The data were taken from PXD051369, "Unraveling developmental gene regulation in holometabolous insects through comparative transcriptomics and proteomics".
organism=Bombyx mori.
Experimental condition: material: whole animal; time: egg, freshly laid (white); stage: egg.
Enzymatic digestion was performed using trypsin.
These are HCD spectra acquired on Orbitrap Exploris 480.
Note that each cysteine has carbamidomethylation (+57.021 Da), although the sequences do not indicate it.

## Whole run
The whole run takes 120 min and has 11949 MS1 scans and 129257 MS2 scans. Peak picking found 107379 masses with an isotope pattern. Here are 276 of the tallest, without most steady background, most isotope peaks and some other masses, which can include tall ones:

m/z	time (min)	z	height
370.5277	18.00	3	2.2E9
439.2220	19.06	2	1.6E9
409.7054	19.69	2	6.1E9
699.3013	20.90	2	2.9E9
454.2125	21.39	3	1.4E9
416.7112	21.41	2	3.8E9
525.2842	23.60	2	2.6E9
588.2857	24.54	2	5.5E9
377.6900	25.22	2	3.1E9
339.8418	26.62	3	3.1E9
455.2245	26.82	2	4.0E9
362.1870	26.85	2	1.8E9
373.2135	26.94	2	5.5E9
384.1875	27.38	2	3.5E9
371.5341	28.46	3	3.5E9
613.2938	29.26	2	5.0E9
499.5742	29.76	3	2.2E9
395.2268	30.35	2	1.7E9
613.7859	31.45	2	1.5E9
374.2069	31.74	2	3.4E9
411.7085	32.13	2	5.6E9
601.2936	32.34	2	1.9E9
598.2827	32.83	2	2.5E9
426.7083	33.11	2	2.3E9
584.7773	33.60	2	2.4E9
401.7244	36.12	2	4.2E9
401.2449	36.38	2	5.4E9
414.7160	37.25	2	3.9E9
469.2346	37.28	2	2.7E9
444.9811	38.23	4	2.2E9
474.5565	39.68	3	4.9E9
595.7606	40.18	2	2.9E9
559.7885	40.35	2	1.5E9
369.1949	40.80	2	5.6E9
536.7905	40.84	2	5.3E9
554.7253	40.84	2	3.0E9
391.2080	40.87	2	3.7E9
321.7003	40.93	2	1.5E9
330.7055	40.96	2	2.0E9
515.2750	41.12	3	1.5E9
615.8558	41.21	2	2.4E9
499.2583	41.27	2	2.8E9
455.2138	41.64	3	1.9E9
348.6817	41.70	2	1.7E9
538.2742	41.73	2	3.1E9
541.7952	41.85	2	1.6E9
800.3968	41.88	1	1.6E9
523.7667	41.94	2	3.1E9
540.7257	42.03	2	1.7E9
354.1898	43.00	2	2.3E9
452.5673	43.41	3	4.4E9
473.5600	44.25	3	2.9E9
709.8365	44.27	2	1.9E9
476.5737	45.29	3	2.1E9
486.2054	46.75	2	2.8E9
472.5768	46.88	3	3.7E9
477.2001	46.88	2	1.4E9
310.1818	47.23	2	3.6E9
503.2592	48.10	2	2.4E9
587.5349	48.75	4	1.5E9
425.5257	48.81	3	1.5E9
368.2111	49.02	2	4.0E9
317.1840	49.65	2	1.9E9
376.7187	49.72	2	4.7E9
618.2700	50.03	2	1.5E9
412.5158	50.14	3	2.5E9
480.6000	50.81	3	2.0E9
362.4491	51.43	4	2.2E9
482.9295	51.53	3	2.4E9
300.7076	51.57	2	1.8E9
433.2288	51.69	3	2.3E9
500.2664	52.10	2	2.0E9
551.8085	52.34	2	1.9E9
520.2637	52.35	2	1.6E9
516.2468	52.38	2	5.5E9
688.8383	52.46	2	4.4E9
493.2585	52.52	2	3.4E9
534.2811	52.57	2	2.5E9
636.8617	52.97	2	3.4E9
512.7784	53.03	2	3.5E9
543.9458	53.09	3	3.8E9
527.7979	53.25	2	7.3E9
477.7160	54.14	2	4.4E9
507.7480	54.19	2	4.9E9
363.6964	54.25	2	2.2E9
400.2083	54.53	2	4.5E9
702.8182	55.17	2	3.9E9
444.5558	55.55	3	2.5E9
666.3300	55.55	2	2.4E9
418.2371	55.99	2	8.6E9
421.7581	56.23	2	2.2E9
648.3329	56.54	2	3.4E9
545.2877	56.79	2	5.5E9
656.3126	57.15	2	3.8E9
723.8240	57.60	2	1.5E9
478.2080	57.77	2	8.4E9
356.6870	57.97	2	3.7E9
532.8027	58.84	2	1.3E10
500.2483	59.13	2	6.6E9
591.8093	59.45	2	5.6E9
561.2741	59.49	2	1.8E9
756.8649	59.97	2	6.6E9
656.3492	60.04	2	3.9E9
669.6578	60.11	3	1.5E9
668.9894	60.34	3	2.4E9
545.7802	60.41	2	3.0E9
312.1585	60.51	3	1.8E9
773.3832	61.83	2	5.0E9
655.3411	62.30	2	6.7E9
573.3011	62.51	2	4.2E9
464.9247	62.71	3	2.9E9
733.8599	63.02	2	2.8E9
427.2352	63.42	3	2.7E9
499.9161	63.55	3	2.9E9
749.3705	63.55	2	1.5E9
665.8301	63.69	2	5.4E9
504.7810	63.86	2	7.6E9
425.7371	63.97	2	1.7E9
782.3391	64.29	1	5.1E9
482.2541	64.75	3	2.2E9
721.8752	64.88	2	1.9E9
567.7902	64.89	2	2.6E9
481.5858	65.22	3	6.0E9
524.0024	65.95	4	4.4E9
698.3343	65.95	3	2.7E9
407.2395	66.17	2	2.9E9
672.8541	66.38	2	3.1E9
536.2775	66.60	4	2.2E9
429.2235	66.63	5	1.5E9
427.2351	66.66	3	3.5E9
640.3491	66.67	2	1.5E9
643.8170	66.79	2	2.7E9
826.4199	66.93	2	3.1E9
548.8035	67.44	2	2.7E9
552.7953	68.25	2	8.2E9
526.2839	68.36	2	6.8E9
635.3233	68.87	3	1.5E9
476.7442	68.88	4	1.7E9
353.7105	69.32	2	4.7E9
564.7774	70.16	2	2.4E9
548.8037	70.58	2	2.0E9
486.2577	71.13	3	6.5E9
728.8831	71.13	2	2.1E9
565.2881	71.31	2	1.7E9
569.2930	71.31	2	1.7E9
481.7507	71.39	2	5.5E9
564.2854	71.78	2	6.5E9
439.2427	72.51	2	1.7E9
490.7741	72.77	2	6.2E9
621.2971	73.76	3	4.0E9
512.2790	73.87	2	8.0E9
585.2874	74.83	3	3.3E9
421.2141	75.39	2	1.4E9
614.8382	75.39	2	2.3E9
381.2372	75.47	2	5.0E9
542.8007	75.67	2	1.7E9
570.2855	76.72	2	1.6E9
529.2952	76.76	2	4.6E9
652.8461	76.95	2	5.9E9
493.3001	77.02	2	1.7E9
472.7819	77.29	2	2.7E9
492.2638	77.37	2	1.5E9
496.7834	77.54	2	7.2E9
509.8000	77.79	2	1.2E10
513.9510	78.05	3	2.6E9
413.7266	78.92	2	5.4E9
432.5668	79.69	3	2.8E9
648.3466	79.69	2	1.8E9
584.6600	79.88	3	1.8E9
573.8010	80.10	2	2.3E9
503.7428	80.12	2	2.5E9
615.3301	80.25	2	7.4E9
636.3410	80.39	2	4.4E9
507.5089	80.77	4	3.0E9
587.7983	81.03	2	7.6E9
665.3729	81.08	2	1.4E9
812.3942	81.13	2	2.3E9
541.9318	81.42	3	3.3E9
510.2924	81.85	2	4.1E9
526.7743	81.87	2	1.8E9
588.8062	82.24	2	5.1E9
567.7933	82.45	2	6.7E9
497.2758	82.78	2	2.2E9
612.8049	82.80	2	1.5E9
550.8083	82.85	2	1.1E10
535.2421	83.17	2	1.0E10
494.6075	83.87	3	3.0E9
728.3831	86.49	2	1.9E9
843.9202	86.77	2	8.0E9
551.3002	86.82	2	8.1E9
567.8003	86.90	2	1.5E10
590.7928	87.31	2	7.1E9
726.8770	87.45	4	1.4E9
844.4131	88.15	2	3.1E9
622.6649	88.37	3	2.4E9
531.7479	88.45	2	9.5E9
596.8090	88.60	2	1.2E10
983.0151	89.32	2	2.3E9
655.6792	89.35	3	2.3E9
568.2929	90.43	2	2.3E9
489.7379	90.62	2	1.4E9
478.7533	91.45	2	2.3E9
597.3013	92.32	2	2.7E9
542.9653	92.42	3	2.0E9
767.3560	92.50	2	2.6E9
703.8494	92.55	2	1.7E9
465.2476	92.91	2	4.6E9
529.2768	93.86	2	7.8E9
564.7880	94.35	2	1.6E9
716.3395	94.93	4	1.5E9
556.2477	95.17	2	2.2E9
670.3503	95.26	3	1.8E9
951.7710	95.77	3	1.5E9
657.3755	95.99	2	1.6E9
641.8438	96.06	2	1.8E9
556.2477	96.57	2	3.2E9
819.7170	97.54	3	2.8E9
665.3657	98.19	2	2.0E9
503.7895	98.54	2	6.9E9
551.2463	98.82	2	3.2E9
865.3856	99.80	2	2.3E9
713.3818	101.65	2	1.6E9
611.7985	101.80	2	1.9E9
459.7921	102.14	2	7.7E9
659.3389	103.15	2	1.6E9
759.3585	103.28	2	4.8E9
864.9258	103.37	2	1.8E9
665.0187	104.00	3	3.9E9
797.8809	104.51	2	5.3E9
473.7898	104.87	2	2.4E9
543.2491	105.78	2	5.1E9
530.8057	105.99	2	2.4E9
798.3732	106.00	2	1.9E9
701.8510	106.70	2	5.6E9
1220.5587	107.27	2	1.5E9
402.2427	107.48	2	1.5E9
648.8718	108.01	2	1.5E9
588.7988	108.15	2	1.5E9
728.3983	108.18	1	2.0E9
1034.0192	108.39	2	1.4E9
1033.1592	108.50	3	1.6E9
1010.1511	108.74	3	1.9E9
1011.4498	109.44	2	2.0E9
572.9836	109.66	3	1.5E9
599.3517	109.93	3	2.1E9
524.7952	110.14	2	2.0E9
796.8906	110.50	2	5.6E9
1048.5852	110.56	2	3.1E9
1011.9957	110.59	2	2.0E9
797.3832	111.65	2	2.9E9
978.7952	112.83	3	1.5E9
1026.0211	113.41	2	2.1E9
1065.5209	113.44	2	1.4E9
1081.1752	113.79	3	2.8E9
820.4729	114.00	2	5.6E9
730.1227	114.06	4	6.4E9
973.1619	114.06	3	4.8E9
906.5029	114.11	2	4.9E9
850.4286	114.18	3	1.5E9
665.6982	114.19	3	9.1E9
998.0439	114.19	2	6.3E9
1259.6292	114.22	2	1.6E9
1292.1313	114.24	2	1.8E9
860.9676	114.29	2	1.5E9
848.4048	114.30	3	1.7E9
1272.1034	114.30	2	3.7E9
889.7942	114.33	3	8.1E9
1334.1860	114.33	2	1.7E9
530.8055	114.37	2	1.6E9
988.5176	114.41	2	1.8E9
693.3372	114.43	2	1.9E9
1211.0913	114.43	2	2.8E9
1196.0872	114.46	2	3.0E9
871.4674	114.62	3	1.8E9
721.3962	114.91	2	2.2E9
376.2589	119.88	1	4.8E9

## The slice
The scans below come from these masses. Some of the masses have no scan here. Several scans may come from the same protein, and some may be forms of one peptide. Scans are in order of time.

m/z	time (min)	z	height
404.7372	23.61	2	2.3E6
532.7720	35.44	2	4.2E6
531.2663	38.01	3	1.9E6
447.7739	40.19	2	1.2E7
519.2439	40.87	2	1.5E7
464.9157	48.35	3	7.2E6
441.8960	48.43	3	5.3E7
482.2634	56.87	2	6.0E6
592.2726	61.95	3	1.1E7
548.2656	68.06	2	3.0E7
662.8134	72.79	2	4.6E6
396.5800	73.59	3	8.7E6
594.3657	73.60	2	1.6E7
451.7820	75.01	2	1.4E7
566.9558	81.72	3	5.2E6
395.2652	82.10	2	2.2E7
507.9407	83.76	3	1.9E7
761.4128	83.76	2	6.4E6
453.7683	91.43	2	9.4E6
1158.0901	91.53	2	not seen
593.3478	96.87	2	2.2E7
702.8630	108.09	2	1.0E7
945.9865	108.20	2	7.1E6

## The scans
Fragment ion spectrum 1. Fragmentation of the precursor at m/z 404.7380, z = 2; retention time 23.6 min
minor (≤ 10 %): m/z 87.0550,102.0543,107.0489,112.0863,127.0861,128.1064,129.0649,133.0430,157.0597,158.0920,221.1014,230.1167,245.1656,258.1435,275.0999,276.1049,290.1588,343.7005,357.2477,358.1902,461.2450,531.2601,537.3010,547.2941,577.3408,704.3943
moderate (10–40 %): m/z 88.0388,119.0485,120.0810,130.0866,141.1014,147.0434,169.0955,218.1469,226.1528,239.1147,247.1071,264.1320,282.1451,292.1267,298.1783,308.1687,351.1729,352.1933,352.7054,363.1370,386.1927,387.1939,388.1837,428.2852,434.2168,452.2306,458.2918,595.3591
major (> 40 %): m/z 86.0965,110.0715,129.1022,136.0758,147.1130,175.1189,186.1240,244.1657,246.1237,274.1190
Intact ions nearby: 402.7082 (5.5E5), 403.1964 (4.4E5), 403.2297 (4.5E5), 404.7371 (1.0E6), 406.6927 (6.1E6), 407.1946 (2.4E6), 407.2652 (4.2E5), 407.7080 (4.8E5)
Annotation: 147.1130 = y1 | 244.1657 = y2 | 357.2477 = y3 | 458.2918 = y4 | 595.3591 = y5 | 298.1783 = y5 2+ | 351.1729 = b3 | 452.2306 = b4 | 129.1022 = y1-H2O | 130.0866 = y1-NH3 | 226.1528 = y2-H2O | 577.3408 = y5-H2O | 434.2168 = b4-H2O | 547.2941 = b5-H2O | 87.0550 = a1 | 186.1240 = a2 | 86.0965 = immonium L/I | 110.0715 = immonium H
Possible identities:
- NVHTLPK (almost certain)
Source protein: Calcyclin-binding protein (101741265, A0A8R1WKK1)

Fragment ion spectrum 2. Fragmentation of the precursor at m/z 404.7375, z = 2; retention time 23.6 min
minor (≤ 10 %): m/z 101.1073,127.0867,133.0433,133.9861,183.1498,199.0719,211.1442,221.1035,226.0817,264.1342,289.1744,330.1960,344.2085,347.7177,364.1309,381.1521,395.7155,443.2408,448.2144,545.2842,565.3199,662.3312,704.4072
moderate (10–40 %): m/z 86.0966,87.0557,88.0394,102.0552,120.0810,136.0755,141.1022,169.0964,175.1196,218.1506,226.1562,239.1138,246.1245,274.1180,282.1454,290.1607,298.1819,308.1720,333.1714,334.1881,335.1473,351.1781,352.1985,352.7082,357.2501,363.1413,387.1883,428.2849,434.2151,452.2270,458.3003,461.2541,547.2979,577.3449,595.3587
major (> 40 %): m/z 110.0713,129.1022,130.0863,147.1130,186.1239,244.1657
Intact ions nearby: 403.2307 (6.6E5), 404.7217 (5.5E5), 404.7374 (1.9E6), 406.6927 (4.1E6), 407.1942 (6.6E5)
Same precursor as scan 1 and at about the same time. Recurring here: that scan's b3, b4, y1, y2, y3, y4, y5 and y5 2+.
Annotation: 147.1130 = y1 | 244.1657 = y2 | 357.2501 = y3 | 458.3003 = y4 | 595.3587 = y5 | 298.1819 = y5 2+ | 347.7177 = y6 2+ | 351.1781 = b3 | 452.2270 = b4 | 129.1022 = y1-H2O | 130.0863 = y1-NH3 | 226.1562 = y2-H2O | 577.3449 = y5-H2O | 289.1744 = y5-H2O 2+ | 333.1714 = b3-H2O | 434.2151 = b4-H2O | 547.2979 = b5-H2O | 87.0557 = a1 | 186.1239 = a2 | 183.1498 = internal LP-CO | 211.1442 = internal LP | 221.1035 = internal HT-H2O | 239.1138 = internal HT | 334.1881 = internal HTL-H2O | 352.1985 = internal HTL | 86.0966 = immonium L/I | 101.1073 = immonium K | 110.0713 = immonium H
Possible identities:
- NVHTLPK (almost certain)
Source protein: Calcyclin-binding protein (101741265, A0A8R1WKK1)

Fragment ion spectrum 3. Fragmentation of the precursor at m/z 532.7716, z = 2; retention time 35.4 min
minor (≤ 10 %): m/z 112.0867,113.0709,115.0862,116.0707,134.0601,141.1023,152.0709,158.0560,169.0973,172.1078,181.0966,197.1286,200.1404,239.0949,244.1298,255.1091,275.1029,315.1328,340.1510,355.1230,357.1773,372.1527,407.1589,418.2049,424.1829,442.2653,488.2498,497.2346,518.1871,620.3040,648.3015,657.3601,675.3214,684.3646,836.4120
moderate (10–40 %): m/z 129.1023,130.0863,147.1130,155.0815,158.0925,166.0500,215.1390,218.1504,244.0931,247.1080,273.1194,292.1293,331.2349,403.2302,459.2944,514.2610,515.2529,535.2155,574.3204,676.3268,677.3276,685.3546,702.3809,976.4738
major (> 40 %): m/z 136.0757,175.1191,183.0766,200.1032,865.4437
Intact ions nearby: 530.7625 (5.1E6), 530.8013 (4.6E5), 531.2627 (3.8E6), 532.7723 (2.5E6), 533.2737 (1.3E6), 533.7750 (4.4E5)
Annotation: 147.1130 = y1 | 218.1504 = y2 | 331.2349 = y3 | 459.2944 = y4 | 574.3204 = y5 | 702.3809 = y6 | 865.4437 = y7 | 200.1032 = b2 | 129.1023 = y1-H2O | 130.0863 = y1-NH3 | 200.1404 = y2-H2O | 442.2653 = y4-NH3 | 684.3646 = y6-H2O | 685.3546 = y6-NH3 | 976.4738 = y8-NH3 | 488.2498 = y8-H2O 2+ | 183.0766 = b2-NH3 | 172.1078 = a2 | 244.0931 = internal QD | 292.1293 = internal QY | 357.1773 = internal DQL | 372.1527 = internal QDQ | 407.1589 = internal YQD | 535.2155 = internal QYQD | 136.0757 = immonium Y
Possible identities:
- AQYQDQLAK (almost certain)
Source protein: AAA+ ATPase domain-containing protein (A0A8R2QVU5)

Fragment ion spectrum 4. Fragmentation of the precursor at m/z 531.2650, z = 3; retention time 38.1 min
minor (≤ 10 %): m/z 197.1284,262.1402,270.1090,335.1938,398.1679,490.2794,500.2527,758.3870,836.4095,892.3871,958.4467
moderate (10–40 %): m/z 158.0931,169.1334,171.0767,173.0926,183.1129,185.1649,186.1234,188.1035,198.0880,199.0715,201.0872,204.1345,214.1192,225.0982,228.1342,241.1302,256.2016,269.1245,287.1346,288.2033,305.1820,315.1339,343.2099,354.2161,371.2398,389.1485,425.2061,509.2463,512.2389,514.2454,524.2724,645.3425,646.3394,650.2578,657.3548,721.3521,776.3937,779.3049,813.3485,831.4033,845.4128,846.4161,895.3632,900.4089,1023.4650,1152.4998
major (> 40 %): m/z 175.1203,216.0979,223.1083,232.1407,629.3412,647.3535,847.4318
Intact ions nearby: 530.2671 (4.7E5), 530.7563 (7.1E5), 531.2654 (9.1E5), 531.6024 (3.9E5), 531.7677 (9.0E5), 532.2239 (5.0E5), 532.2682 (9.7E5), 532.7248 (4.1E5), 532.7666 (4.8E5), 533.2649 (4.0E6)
Annotation: 335.1938 = y3 | 895.3632 = y8 | 1023.4650 = y9 | 512.2389 = y9 2+ | 1152.4998 = y10 | 228.1342 = b2
Possible identities:
- INVIEKDTNDDSTK (highly likely)
Source protein: AAA+ ATPase domain-containing protein (A0A8R2QVU5)

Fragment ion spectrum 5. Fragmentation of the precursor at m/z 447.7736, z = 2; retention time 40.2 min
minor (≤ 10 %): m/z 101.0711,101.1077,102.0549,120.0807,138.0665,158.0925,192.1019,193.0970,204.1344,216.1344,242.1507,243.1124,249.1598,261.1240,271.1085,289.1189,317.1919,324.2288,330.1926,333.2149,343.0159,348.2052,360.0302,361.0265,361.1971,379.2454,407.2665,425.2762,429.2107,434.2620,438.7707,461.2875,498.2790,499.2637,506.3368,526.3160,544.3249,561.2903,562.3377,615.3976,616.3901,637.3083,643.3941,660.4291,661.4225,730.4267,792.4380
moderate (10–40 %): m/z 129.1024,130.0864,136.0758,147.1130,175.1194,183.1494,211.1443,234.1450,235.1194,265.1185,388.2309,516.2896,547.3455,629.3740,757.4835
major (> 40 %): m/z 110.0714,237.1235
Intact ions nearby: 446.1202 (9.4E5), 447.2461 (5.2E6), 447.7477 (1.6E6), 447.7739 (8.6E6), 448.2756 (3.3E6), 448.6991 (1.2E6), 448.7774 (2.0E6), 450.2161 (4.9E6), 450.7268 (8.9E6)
Annotation: 147.1130 = y1 | 234.1450 = y2 | 333.2149 = y3 | 434.2620 = y4 | 547.3455 = y5 | 660.4291 = y6 | 757.4835 = y7 | 379.2454 = y7 2+ | 235.1194 = b2 | 348.2052 = b3 | 461.2875 = b4 | 562.3377 = b5 | 129.1024 = y1-H2O | 130.0864 = y1-NH3 | 216.1344 = y2-H2O | 330.1926 = b3-H2O | 544.3249 = b5-H2O | 643.3941 = b6-H2O | 730.4267 = b7-H2O | 438.7707 = p-H2O 2+ | 183.1494 = internal PI-CO | 211.1443 = internal PI | 324.2288 = internal PIL | 425.2762 = internal PILT | 101.1077 = immonium K | 110.0714 = immonium H
Possible identities:
- HPILTVSK (almost certain)
Source protein: AAA+ ATPase domain-containing protein (A0A8R2QVU5)
Likely co-fragmented peptide: TYLQAAAR [z=2] - 175.1194 = y1 | 265.1185 = b2 | 317.1919 = y3 | 388.2309 = y4 | 516.2896 = y5 | 629.3740 = y6 | 792.4380 = y7

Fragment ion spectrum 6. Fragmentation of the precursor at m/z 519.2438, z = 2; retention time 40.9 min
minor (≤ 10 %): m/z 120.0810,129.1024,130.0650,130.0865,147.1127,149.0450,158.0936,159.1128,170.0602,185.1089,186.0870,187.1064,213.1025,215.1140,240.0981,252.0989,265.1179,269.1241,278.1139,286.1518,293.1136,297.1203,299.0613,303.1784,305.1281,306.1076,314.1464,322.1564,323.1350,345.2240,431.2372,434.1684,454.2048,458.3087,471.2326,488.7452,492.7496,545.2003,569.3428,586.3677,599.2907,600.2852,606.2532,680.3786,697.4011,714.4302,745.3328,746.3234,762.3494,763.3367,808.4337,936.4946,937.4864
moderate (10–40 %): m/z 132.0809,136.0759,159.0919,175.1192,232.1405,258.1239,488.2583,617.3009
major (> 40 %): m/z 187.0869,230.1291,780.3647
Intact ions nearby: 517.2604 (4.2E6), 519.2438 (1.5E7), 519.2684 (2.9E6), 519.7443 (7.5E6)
Annotation: 175.1192 = y1 | 303.1784 = y2 | 431.2372 = y3 | 488.2583 = y4 | 617.3009 = y5 | 780.3647 = y6 | 258.1239 = b2 | 158.0936 = y1-NH3 | 286.1518 = y2-NH3 | 471.2326 = y4-NH3 | 599.2907 = y5-H2O | 762.3494 = y6-H2O | 763.3367 = y6-NH3 | 230.1291 = a2 | 186.0870 = internal GQ | 265.1179 = internal YE-CO | 293.1136 = internal YE | 314.1464 = internal GQQ | 136.0759 = immonium Y | 159.0919 = immonium W
Possible identities:
- AWYEGQQR (almost certain)
Source protein: Calcyclin-binding protein (101741265, A0A8R1WKK1)

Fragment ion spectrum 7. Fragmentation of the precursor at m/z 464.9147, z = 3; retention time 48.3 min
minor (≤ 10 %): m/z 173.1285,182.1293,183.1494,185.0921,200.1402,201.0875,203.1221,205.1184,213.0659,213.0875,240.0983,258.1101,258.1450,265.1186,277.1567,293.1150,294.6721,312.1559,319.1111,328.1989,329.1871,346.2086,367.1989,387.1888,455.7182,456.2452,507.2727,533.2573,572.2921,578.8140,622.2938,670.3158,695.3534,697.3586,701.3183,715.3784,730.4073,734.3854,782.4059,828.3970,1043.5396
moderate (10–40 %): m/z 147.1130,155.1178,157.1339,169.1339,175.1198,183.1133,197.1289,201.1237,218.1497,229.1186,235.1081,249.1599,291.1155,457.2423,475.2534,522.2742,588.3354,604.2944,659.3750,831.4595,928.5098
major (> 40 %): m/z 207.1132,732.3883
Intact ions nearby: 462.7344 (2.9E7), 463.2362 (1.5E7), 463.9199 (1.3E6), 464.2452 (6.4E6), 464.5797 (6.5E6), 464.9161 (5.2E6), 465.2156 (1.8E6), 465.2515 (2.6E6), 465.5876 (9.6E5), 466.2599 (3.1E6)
Annotation: 147.1130 = y1 | 218.1497 = y2 | 346.2086 = y3 | 475.2534 = y4 | 588.3354 = y5 | 294.6721 = y5 2+ | 659.3750 = y6 | 730.4073 = y7 | 200.1402 = y2-H2O | 201.1237 = y2-NH3 | 328.1989 = y3-H2O | 329.1871 = y3-NH3 | 457.2423 = y4-H2O
Possible identities:
- IKEYEAAIEQAK (highly likely)
Source protein: AAA+ ATPase domain-containing protein (A0A8R2QVU5)
Likely co-fragmented peptide: AYIDPVKAEQEK [z=3] - 235.1081 = b2 | 533.2573 = y4 | 604.2944 = y5 | 732.3883 = y6 | 831.4595 = y7 | 928.5098 = y8 | 1043.5396 = y9

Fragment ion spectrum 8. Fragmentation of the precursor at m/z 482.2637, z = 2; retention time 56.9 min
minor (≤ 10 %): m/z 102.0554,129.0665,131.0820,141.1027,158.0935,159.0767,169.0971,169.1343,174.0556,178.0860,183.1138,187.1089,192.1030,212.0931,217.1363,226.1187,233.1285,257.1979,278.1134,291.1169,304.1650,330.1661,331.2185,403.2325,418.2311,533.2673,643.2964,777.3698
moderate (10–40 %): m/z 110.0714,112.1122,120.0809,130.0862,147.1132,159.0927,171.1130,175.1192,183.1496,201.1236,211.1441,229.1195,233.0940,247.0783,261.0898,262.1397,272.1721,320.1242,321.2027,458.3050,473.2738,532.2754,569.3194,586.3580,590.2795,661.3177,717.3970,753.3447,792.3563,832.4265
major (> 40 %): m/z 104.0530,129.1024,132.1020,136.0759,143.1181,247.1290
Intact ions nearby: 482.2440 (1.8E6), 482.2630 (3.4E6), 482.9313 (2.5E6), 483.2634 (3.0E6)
Annotation: 132.1020 = y1 | 247.1290 = y2 | 257.1979 = b2 | 473.2738 = b4 | 586.3580 = b5 | 717.3970 = b6 | 832.4265 = b7 | 229.1195 = y2-H2O | 330.1661 = internal TDI | 104.0530 = immonium M
Possible identities:
- KKTDIMDL (almost certain)
Source protein: Calcyclin-binding protein (101741265, A0A8R1WKK1)

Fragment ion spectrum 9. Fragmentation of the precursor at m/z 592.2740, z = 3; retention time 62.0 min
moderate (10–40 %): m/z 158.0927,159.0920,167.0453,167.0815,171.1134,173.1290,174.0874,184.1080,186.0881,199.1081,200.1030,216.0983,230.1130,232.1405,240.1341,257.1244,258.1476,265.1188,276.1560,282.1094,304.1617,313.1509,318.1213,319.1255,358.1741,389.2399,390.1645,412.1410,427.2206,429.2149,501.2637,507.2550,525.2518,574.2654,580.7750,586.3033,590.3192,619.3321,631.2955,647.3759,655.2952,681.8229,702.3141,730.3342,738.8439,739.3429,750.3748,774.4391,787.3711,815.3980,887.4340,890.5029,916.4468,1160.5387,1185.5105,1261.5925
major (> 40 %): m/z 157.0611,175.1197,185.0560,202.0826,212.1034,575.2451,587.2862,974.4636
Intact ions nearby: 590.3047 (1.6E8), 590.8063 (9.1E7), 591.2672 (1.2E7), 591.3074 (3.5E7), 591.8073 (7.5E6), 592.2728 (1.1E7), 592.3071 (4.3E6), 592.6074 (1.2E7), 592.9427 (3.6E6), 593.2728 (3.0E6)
Annotation: 276.1560 = y2 | 389.2399 = y3 | 619.3321 = y5 | 750.3748 = y6 | 887.4340 = y7 | 974.4636 = y8 | 1160.5387 = y9 | 580.7750 = y9 2+ | 1261.5925 = y10 | 631.2955 = y10 2+ | 681.8229 = y11 2+ | 738.8439 = y12 2+ | 787.3711 = y13 2+ | 525.2518 = y13 3+ | 202.0826 = b2 | 258.1476 = y2-H2O | 730.3342 = y12-NH3 2+ | 185.0560 = b2-NH3 | 282.1094 = b3-NH3 | 174.0874 = a2 | 313.1509 = internal PNT | 159.0920 = immonium W | 739.3429 = y12 2+ M+1
Possible identities:
- SNPNTTWSHMTEIEK (almost certain)
Source protein: Calcyclin-binding protein (101741265, A0A8R1WKK1)

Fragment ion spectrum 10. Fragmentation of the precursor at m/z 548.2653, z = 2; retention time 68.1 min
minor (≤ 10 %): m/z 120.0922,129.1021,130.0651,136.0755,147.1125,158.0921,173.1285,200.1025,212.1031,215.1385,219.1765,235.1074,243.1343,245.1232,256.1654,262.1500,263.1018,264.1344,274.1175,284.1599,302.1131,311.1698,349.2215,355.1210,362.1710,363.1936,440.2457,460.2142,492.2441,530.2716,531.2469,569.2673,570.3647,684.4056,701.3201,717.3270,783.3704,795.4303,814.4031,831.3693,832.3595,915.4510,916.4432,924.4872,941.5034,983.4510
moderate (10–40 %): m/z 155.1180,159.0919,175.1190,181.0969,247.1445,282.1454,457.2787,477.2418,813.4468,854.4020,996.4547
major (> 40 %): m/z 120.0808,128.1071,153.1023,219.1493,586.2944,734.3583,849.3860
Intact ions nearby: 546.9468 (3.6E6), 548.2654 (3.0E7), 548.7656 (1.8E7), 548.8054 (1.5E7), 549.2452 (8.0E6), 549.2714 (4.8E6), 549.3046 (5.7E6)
Annotation: 175.1190 = y1 | 262.1500 = y2 | 477.2418 = y4 | 734.3583 = y6 | 849.3860 = y7 | 996.4547 = y8 | 247.1445 = b2 | 362.1710 = b3 | 158.0921 = y1-NH3 | 245.1232 = y2-NH3 | 460.2142 = y4-NH3 | 530.2716 = y5-H2O | 531.2469 = y5-NH3 | 717.3270 = y6-NH3 | 831.3693 = y7-H2O | 832.3595 = y7-NH3 | 219.1493 = a2 | 235.1074 = internal FD-CO | 263.1018 = internal FD | 274.1175 = internal DW-CO | 302.1131 = internal DW | 120.0808 = immonium F | 159.0919 = immonium W
Possible identities:
- VFDWANTSR (almost certain)
Source protein: AAA+ ATPase domain-containing protein (A0A8R2QVU5)

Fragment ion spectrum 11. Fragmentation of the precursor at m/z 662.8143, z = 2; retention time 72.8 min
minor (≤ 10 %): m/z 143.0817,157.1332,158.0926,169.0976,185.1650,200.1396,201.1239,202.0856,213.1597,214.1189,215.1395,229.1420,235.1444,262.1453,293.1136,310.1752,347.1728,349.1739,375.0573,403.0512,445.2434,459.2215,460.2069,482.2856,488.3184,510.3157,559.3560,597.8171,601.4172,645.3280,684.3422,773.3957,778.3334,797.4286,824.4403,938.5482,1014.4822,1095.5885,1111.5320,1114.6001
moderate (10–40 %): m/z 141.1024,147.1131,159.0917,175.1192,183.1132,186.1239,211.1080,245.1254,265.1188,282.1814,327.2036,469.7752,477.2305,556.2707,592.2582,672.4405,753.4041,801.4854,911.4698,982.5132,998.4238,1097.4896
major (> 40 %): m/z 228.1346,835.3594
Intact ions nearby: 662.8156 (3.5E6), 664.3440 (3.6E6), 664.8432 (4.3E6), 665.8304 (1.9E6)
Annotation: 147.1131 = y1 | 349.1739 = y3 | 477.2305 = y4 | 592.2582 = y5 | 778.3334 = y6 | 835.3594 = y7 | 998.4238 = y8 | 1097.4896 = y9 | 228.1346 = b2 | 327.2036 = b3 | 459.2215 = y4-H2O | 460.2069 = y4-NH3 | 211.1080 = b2-NH3 | 310.1752 = b3-NH3 | 200.1396 = a2 | 186.1239 = internal NV-CO | 214.1189 = internal NV | 159.0917 = immonium W
Possible identities:
- LNVYGWDQSDK (almost certain)
Source protein: Calcyclin-binding protein (101741265, A0A8R1WKK1)

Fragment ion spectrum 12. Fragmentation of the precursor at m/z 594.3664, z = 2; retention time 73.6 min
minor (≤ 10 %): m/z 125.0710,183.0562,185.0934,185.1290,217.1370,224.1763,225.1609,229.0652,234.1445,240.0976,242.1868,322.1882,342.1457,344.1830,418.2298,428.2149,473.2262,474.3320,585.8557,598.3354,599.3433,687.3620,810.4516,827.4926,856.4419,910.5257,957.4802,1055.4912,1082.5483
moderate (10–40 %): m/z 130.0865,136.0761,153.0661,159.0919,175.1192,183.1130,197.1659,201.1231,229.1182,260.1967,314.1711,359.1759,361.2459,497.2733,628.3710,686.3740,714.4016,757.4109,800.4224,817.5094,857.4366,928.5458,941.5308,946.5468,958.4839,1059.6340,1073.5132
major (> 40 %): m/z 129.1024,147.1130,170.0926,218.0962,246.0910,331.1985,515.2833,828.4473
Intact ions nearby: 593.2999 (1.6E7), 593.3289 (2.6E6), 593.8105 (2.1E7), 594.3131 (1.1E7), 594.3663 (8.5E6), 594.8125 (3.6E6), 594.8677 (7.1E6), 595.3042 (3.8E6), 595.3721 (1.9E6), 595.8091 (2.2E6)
Annotation: 147.1130 = y1 | 260.1967 = y2 | 361.2459 = y3 | 474.3320 = y4 | 817.5094 = y7 | 946.5468 = y8 | 1059.6340 = y9 | 242.1868 = b2 | 714.4016 = b6 | 827.4926 = b7 | 928.5458 = b8 | 129.1024 = y1-H2O | 130.0865 = y1-NH3 | 224.1763 = b2-H2O | 225.1609 = b2-NH3 | 810.4516 = b7-NH3 | 910.5257 = b8-H2O | 585.8557 = p-NH3 2+
Possible identities:
- KLETELITLK (almost certain)
Source protein: Calcyclin-binding protein (101741265, A0A8R1WKK1)
Likely co-fragmented peptide: NMIAELPSPSK [z=2] - 234.1445 = y2 | 246.0910 = b2 | 331.1985 = y3 | 359.1759 = b3 | 418.2298 = y4 | 515.2833 = y5 | 628.3710 = y6 | 757.4109 = y7 | 828.4473 = y8 | 941.5308 = y9

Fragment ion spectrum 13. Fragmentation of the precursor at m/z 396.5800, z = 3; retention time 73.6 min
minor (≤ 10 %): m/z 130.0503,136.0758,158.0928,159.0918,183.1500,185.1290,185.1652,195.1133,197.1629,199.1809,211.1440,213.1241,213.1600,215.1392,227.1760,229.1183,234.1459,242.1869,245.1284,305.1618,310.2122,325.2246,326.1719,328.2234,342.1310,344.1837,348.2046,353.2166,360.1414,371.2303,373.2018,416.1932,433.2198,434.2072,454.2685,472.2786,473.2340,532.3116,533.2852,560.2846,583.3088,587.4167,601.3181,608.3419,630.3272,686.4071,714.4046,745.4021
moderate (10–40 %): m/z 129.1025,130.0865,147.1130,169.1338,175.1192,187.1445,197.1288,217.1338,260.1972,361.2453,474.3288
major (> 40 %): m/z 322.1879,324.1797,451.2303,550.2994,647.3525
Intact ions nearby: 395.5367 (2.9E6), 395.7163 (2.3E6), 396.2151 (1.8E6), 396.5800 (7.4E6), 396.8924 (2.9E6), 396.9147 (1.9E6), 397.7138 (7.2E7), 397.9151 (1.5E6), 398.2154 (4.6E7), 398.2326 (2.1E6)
Same neutral mass as scan 12, in a different charge state and at about the same time. The peaks in common include that scan's b2, b6, y1, y2, y3 and y4.
Annotation: 147.1130 = y1 | 260.1972 = y2 | 361.2453 = y3 | 474.3288 = y4 | 587.4167 = y5 | 242.1869 = b2 | 371.2303 = b3 | 472.2786 = b4 | 601.3181 = b5 | 714.4046 = b6 | 129.1025 = y1-H2O | 130.0865 = y1-NH3 | 353.2166 = b3-H2O | 454.2685 = b4-H2O | 583.3088 = b5-H2O | 686.4071 = a6
Possible identities:
- KLETELITLK (almost certain)
Source protein: Calcyclin-binding protein (101741265, A0A8R1WKK1)

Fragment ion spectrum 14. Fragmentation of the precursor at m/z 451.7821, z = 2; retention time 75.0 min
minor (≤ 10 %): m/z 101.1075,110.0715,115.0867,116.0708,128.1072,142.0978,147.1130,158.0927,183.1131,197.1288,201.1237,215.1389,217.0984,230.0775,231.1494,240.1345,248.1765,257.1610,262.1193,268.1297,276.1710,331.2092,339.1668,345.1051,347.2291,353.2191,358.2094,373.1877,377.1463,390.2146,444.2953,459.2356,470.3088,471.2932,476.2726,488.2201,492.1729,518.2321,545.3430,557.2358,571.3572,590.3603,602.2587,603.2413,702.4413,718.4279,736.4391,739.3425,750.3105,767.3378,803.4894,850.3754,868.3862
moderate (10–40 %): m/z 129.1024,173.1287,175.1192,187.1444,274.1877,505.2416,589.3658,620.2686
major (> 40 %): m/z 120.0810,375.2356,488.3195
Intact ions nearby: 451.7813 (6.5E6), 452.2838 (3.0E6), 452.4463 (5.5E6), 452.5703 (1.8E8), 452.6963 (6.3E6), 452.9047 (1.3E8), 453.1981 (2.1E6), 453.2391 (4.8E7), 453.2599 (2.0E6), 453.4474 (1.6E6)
Annotation: 147.1130 = y1 | 347.2291 = y3 | 476.2726 = y4 | 702.4413 = y6 | 803.4894 = y7 | 201.1237 = b2 | 129.1024 = y1-H2O | 183.1131 = b2-H2O | 173.1287 = a2 | 101.1075 = immonium K
Possible identities:
- VTILESIK (highly likely)
Source protein: AAA+ ATPase domain-containing protein (A0A8R2QVU5)
Likely co-fragmented peptide: KFNDDFTLTVR [z=3] - 175.1192 = y1 | 274.1877 = y2 | 276.1710 = b2 | 375.2356 = y3 | 390.2146 = b3 | 488.3195 = y4 | 505.2416 = b4 | 589.3658 = y5 | 620.2686 = b5 | 736.4391 = y6 | 767.3378 = b6 | 868.3862 = b7

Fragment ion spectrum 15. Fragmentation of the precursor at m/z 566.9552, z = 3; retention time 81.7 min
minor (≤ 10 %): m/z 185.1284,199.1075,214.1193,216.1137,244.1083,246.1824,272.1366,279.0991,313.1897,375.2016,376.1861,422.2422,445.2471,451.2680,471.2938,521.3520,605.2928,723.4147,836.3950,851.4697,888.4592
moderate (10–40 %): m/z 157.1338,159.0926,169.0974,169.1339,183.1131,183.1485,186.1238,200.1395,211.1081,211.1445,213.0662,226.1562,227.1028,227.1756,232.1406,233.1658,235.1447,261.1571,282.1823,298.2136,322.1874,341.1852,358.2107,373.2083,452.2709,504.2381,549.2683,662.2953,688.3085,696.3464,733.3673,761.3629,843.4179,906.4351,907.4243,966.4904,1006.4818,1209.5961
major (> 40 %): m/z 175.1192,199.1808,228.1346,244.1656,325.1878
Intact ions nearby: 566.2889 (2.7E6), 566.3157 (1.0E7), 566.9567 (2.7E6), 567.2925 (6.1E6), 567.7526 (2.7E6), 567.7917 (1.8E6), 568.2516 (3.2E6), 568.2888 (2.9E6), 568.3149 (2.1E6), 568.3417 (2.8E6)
Against scan 11, this peptide measures about 374.23 Da heavier. The peaks in common include scan 11's b2. Moved by the same mass: that scan's y1 to 521.3520 (y4 here), y3 to 723.4147 (y6 here), y4 to 851.4697 (y7 here), y5 to 966.4904 (y8 here), y7 to 1209.5961 (y10 here).
Annotation: 246.1824 = y2 | 521.3520 = y4 | 723.4147 = y6 | 851.4697 = y7 | 966.4904 = y8 | 1209.5961 = y10 | 605.2928 = y10 2+ | 228.1346 = b2 | 733.3673 = b6 | 211.1081 = b2-NH3 | 200.1395 = a2 | 159.0926 = immonium W
Possible identities:
- LNVYGWDQSDKFVK (almost certain)
Source protein: Calcyclin-binding protein (101741265, A0A8R1WKK1)

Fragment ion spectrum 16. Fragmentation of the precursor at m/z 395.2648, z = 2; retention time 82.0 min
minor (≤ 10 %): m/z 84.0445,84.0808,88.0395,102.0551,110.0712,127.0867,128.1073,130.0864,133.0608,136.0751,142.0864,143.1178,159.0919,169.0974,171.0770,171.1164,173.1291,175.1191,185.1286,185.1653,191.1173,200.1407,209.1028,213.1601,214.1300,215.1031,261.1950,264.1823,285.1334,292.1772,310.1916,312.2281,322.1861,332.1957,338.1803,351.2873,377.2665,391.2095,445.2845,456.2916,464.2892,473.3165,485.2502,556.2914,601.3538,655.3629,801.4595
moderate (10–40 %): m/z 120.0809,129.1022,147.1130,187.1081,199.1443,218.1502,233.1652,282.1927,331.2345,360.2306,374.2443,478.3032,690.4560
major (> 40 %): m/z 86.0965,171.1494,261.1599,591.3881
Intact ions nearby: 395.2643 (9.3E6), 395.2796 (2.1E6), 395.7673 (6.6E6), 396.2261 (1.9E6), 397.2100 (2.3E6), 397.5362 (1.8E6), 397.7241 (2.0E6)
Annotation: 147.1130 = y1 | 218.1502 = y2 | 331.2345 = y3 | 478.3032 = y4 | 591.3881 = y5 | 690.4560 = y6 | 199.1443 = b2 | 312.2281 = b3 | 129.1022 = y1-H2O | 130.0864 = y1-NH3 | 200.1407 = y2-H2O | 171.1494 = a2 | 185.1286 = internal LA | 185.1653 = internal VI-CO | 213.1601 = internal VI | 233.1652 = internal IF-CO | 261.1599 = internal IF | 332.1957 = internal FLA | 360.2306 = internal VIF | 374.2443 = internal IFL | 445.2845 = internal IFLA | 473.3165 = internal VIFL | 84.0808 = immonium K-NH3 | 86.0965 = immonium L/I | 120.0809 = immonium F
Possible identities:
- VVIFLAK (almost certain)
Source protein: Calcyclin-binding protein (101741265, A0A8R1WKK1)

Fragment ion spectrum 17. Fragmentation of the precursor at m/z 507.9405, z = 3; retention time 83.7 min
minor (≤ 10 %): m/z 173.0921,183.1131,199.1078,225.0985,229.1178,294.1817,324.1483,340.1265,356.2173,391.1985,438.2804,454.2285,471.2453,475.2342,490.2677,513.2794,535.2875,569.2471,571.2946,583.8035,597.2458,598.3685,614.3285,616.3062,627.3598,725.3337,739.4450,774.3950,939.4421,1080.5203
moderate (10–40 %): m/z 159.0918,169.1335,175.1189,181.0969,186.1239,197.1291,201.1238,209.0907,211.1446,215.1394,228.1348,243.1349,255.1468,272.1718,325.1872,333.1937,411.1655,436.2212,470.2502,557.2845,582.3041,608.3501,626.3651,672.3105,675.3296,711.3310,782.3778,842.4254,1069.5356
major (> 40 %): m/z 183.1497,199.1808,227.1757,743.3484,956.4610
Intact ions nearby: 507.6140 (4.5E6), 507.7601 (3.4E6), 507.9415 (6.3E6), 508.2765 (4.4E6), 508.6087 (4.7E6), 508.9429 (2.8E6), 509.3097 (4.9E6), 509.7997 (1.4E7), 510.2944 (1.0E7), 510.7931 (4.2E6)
Annotation: 333.1937 = y2 | 470.2502 = y3 | 557.2845 = y4 | 672.3105 = y5 | 743.3484 = y6 | 842.4254 = y7 | 956.4610 = y8 | 1069.5356 = y9 | 583.8035 = y10 2+ | 227.1757 = b2 | 356.2173 = b3 | 725.3337 = y6-H2O | 939.4421 = y8-NH3 | 199.1808 = a2 | 183.1497 = internal PI-CO | 211.1446 = internal PI | 215.1394 = internal LE-CO | 225.0985 = internal SH | 228.1348 = internal IN | 243.1349 = internal LE | 324.1483 = internal HW | 325.1872 = internal PIN | 340.1265 = internal DSH | 411.1655 = internal ADSH | 454.2285 = internal EPIN | 159.0918 = immonium W
Possible identities:
- LLEPINVADSHWK (almost certain)
Source protein: Calcyclin-binding protein (101741265, A0A8R1WKK1)

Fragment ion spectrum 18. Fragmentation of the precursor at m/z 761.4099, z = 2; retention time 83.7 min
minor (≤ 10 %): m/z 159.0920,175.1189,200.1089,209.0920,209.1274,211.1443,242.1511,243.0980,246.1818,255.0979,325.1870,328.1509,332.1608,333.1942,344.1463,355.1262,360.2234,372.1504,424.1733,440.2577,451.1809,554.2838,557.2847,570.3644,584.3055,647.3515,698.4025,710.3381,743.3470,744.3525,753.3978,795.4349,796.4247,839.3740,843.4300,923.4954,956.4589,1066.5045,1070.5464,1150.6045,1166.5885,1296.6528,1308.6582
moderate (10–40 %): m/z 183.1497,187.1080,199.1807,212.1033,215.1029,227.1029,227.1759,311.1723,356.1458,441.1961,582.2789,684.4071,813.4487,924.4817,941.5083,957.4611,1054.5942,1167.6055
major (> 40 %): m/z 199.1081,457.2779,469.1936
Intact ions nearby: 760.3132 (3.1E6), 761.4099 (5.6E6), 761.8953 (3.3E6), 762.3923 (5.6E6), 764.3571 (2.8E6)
The same neutral mass as scan 17, at another charge and at about the same time. The peaks in common include that scan's b2, y2, y4, y6 and y8.
Annotation: 333.1942 = y2 | 557.2847 = y4 | 743.3470 = y6 | 956.4589 = y8 | 1166.5885 = y10 | 227.1759 = b2 | 199.1807 = a2 | 159.0920 = immonium W
Possible identities:
- LLEPINVADSHWK (highly likely)
Source protein: Calcyclin-binding protein (101741265, A0A8R1WKK1)

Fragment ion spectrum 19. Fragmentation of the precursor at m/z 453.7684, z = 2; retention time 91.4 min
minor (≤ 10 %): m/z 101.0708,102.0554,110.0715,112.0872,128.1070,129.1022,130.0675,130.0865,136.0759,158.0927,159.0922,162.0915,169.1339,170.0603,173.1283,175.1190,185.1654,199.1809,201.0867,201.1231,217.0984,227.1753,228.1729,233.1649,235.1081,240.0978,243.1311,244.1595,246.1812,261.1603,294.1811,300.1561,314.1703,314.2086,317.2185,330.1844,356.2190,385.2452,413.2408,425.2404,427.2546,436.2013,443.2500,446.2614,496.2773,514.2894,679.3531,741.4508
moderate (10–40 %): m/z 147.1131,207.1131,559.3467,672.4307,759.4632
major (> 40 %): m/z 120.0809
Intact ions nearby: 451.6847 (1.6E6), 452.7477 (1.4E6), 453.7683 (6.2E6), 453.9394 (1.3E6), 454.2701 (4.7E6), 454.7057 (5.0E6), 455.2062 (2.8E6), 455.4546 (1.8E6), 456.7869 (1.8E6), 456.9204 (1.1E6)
Annotation: 147.1131 = y1 | 246.1812 = y2 | 317.2185 = y3 | 446.2614 = y4 | 559.3467 = y5 | 672.4307 = y6 | 759.4632 = y7 | 235.1081 = b2 | 129.1022 = y1-H2O | 130.0865 = y1-NH3 | 228.1729 = y2-H2O | 741.4508 = y7-H2O | 217.0984 = b2-H2O | 330.1844 = b3-H2O | 207.1131 = a2 | 173.1283 = internal SL-CO | 199.1809 = internal LL-CO | 201.0867 = internal EA | 201.1231 = internal SL | 227.1753 = internal LL | 300.1561 = internal EAV | 314.1703 = internal LEA | 314.2086 = internal SLL | 356.2190 = internal LLE | 413.2408 = internal LEAV | 427.2546 = internal LLEA | 443.2500 = internal SLLE | 102.0554 = immonium E | 120.0809 = immonium F
Possible identities:
- FSLLEAVK (almost certain)
Source protein: AAA+ ATPase domain-containing protein (A0A8R2QVU5)

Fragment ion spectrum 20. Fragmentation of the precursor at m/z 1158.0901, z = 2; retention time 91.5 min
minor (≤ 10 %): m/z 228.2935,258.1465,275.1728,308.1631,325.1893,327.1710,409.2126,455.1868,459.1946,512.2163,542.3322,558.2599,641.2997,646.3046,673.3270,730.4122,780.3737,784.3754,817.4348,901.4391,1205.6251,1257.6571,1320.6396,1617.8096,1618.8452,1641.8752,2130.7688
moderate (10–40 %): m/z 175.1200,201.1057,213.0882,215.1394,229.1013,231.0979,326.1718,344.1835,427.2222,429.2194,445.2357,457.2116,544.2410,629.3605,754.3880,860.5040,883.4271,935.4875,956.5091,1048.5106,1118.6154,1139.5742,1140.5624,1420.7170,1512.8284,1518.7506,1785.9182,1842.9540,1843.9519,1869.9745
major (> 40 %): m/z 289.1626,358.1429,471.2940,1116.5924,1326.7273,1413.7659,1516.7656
Annotation: 275.1728 = y2 | 471.2940 = y4 | 542.3322 = y5 | 629.3605 = y6 | 730.4122 = y7 | 817.4348 = y8 | 1116.5924 = y11 | 1326.7273 = y13 | 1413.7659 = y14 | 1512.8284 = y15 | 1641.8752 = y16 | 1869.9745 = y18 | 935.4875 = y18 2+ | 231.0979 = b2 | 344.1835 = b3 | 445.2357 = b4 | 673.3270 = b6 | 901.4391 = b8 | 258.1465 = y2-NH3 | 213.0882 = b2-H2O | 326.1718 = b3-H2O | 427.2222 = b4-H2O | 883.4271 = b8-H2O | 201.1057 = internal PM-CO | 215.1394 = internal TL | 229.1013 = internal PM | 325.1893 = internal PVQ | 358.1429 = internal PME | 457.2116 = internal PMEV | 459.1946 = internal TPME | 641.2997 = internal PMEVSP
Possible identities:
- ETLTPMEVSPIPTTSTSAPVQK isolated at M+1 (highly likely)
Source protein: Calcyclin-binding protein (101741265, A0A8R1WKK1)

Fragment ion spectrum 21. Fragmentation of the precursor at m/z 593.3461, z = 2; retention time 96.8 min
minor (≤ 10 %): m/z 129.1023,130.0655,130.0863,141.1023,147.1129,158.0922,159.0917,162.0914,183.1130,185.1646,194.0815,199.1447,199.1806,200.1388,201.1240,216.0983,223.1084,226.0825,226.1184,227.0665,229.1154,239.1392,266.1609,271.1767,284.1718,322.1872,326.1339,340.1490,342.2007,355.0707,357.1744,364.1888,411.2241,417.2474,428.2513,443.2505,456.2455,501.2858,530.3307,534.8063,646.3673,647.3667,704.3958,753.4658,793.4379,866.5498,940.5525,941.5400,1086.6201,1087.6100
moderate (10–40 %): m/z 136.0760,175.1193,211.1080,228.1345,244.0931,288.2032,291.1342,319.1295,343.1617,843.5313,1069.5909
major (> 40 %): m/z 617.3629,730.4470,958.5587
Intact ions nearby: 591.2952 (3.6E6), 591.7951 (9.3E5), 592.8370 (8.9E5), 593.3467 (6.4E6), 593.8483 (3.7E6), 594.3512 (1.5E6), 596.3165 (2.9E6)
Annotation: 175.1193 = y1 | 288.2032 = y2 | 417.2474 = y3 | 530.3307 = y4 | 617.3629 = y5 | 730.4470 = y6 | 843.5313 = y7 | 958.5587 = y8 | 1086.6201 = y9 | 228.1345 = b2 | 343.1617 = b3 | 456.2455 = b4 | 158.0922 = y1-NH3 | 271.1767 = y2-NH3 | 940.5525 = y8-H2O | 941.5400 = y8-NH3 | 1069.5909 = y9-NH3 | 534.8063 = y9-H2O 2+ | 211.1080 = b2-NH3 | 326.1339 = b3-NH3 | 200.1388 = a2 | 428.2513 = a4 | 183.1130 = internal LS-H2O | 201.1240 = internal LS | 216.0983 = internal QD-CO | 244.0931 = internal QD | 342.2007 = internal DLL | 357.1744 = internal QDL | 443.2505 = internal LSLE
Possible identities:
- VQDLLSLEIR (almost certain)
Source protein: Calcyclin-binding protein (101741265, A0A8R1WKK1)

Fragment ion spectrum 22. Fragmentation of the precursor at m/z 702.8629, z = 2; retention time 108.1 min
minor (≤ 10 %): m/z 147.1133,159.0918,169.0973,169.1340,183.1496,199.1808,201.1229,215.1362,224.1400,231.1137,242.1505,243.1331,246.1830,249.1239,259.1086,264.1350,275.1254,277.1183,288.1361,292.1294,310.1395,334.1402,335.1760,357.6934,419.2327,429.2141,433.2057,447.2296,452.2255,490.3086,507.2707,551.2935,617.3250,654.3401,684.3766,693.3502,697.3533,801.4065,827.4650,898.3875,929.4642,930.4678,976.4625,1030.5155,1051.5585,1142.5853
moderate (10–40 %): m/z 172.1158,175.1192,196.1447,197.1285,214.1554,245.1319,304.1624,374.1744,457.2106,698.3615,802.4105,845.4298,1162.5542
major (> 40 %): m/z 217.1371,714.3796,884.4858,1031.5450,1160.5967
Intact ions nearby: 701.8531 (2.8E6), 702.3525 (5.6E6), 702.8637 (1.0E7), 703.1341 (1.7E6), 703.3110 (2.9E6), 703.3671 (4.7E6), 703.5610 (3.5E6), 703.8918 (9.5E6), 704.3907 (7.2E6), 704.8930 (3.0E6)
Annotation: 175.1192 = y1 | 304.1624 = y2 | 433.2057 = y3 | 617.3250 = y5 | 714.3796 = y6 | 357.6934 = y6 2+ | 827.4650 = y7 | 884.4858 = y8 | 1031.5450 = y9 | 1160.5967 = y10 | 245.1319 = b2 | 374.1744 = b3 | 697.3533 = y6-NH3 | 507.2707 = y9-H2O 2+ | 1142.5853 = y10-H2O | 217.1371 = a2 | 169.0973 = internal PA | 243.1331 = internal IE | 249.1239 = internal EF-CO | 259.1086 = internal EF-H2O | 277.1183 = internal EF | 334.1402 = internal EFG
Possible identities:
- MIEFGLPALEER (almost certain)
Source protein: AAA+ ATPase domain-containing protein (A0A8R2QVU5)
Likely co-fragmented peptide: QIMTQFFNFAR [z=2] - 242.1505 = b2 | 654.3401 = y5 | 801.4065 = y6 | 929.4642 = y7 | 1030.5155 = y8

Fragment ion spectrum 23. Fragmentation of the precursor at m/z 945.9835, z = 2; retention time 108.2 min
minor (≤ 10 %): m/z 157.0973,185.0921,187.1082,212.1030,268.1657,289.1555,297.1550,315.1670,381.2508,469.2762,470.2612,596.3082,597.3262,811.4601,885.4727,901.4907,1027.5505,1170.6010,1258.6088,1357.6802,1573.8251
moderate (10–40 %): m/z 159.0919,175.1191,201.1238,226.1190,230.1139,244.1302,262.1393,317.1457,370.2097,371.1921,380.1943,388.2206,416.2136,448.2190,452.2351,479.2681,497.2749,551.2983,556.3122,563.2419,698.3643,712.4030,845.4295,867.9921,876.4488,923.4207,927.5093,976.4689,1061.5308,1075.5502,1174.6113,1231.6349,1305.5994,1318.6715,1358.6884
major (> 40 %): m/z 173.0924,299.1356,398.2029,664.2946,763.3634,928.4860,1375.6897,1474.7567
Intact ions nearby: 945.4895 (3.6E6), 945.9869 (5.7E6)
Annotation: 262.1393 = y2 | 448.2190 = y3 | 563.2419 = y4 | 664.2946 = y5 | 763.3634 = y6 | 876.4488 = y7 | 1061.5308 = y9 | 1174.6113 = y10 | 1231.6349 = y11 | 1318.6715 = y12 | 1375.6897 = y13 | 1474.7567 = y14 | 1573.8251 = y15 | 173.0924 = b2 | 230.1139 = b3 | 317.1457 = b4 | 416.2136 = b5 | 244.1302 = y2-H2O | 1357.6802 = y13-H2O | 212.1030 = b3-H2O | 299.1356 = b4-H2O | 398.2029 = b5-H2O | 497.2749 = b6-H2O | 388.2206 = a5 | 157.0973 = internal VG | 187.1082 = internal SV | 201.1238 = internal VT | 315.1670 = internal AGSV | 159.0919 = immonium W | 1358.6884 = y13-H2O M+1
Possible identities:
- TAGSVVGSGLNALVTDWDK isolated at M+1 (almost certain)
Source protein: AAA+ ATPase domain-containing protein (A0A8R2QVU5)

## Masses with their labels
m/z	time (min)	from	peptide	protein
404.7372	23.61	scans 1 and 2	NVHTLPK	Calcyclin-binding protein (A0A8R1WKK1)
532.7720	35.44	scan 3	AQYQDQLAK	AAA+ ATPase domain-containing protein (A0A8R2QVU5)
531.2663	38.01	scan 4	INVIEKDTNDDSTK	AAA+ ATPase domain-containing protein (A0A8R2QVU5)
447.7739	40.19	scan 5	HPILTVSK	AAA+ ATPase domain-containing protein (A0A8R2QVU5)
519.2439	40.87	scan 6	AWYEGQQR	Calcyclin-binding protein (A0A8R1WKK1)
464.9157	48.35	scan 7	IKEYEAAIEQAK	AAA+ ATPase domain-containing protein (A0A8R2QVU5)
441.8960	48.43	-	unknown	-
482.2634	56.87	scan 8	KKTDIMDL	Calcyclin-binding protein (A0A8R1WKK1)
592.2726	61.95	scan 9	SNPNTTWSHMTEIEK	Calcyclin-binding protein (A0A8R1WKK1)
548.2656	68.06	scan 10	VFDWANTSR	AAA+ ATPase domain-containing protein (A0A8R2QVU5)
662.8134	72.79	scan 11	LNVYGWDQSDK	Calcyclin-binding protein (A0A8R1WKK1)
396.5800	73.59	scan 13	KLETELITLK	Calcyclin-binding protein (A0A8R1WKK1)
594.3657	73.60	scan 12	KLETELITLK	Calcyclin-binding protein (A0A8R1WKK1)
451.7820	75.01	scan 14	VTILESIK	AAA+ ATPase domain-containing protein (A0A8R2QVU5)
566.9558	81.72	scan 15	LNVYGWDQSDKFVK	Calcyclin-binding protein (A0A8R1WKK1)
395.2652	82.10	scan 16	VVIFLAK	Calcyclin-binding protein (A0A8R1WKK1)
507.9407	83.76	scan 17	LLEPINVADSHWK	Calcyclin-binding protein (A0A8R1WKK1)
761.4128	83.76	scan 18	LLEPINVADSHWK	Calcyclin-binding protein (A0A8R1WKK1)
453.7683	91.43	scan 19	FSLLEAVK	AAA+ ATPase domain-containing protein (A0A8R2QVU5)
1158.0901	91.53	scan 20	ETLTPMEVSPIPTTSTSAPVQK isolated at M+1	Calcyclin-binding protein (A0A8R1WKK1)
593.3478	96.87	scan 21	VQDLLSLEIR	Calcyclin-binding protein (A0A8R1WKK1)
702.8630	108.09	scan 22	MIEFGLPALEER	AAA+ ATPase domain-containing protein (A0A8R2QVU5)
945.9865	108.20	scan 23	TAGSVVGSGLNALVTDWDK isolated at M+1	AAA+ ATPase domain-containing protein (A0A8R2QVU5)

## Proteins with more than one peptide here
- Scans 1, 2, 6, 8, 9, 11, 12, 13, 15, 16, 17, 18, 20 and 21: 11 peptides of Calcyclin-binding protein (101741265, A0A8R1WKK1). These scans cover residues 28-47, 50-71, 77-90, 97-103, 134-146, 152-173 and 219-234 of its 234 residues.
- Scans 3, 4, 5, 7, 10, 14, 19, 22 and 23: 9 peptides of AAA+ ATPase domain-containing protein (A0A8R2QVU5). These scans cover residues 90-101, 127-135, 217-243, 288-303, 395-403, 470-481 and 601-614 of its 631 residues.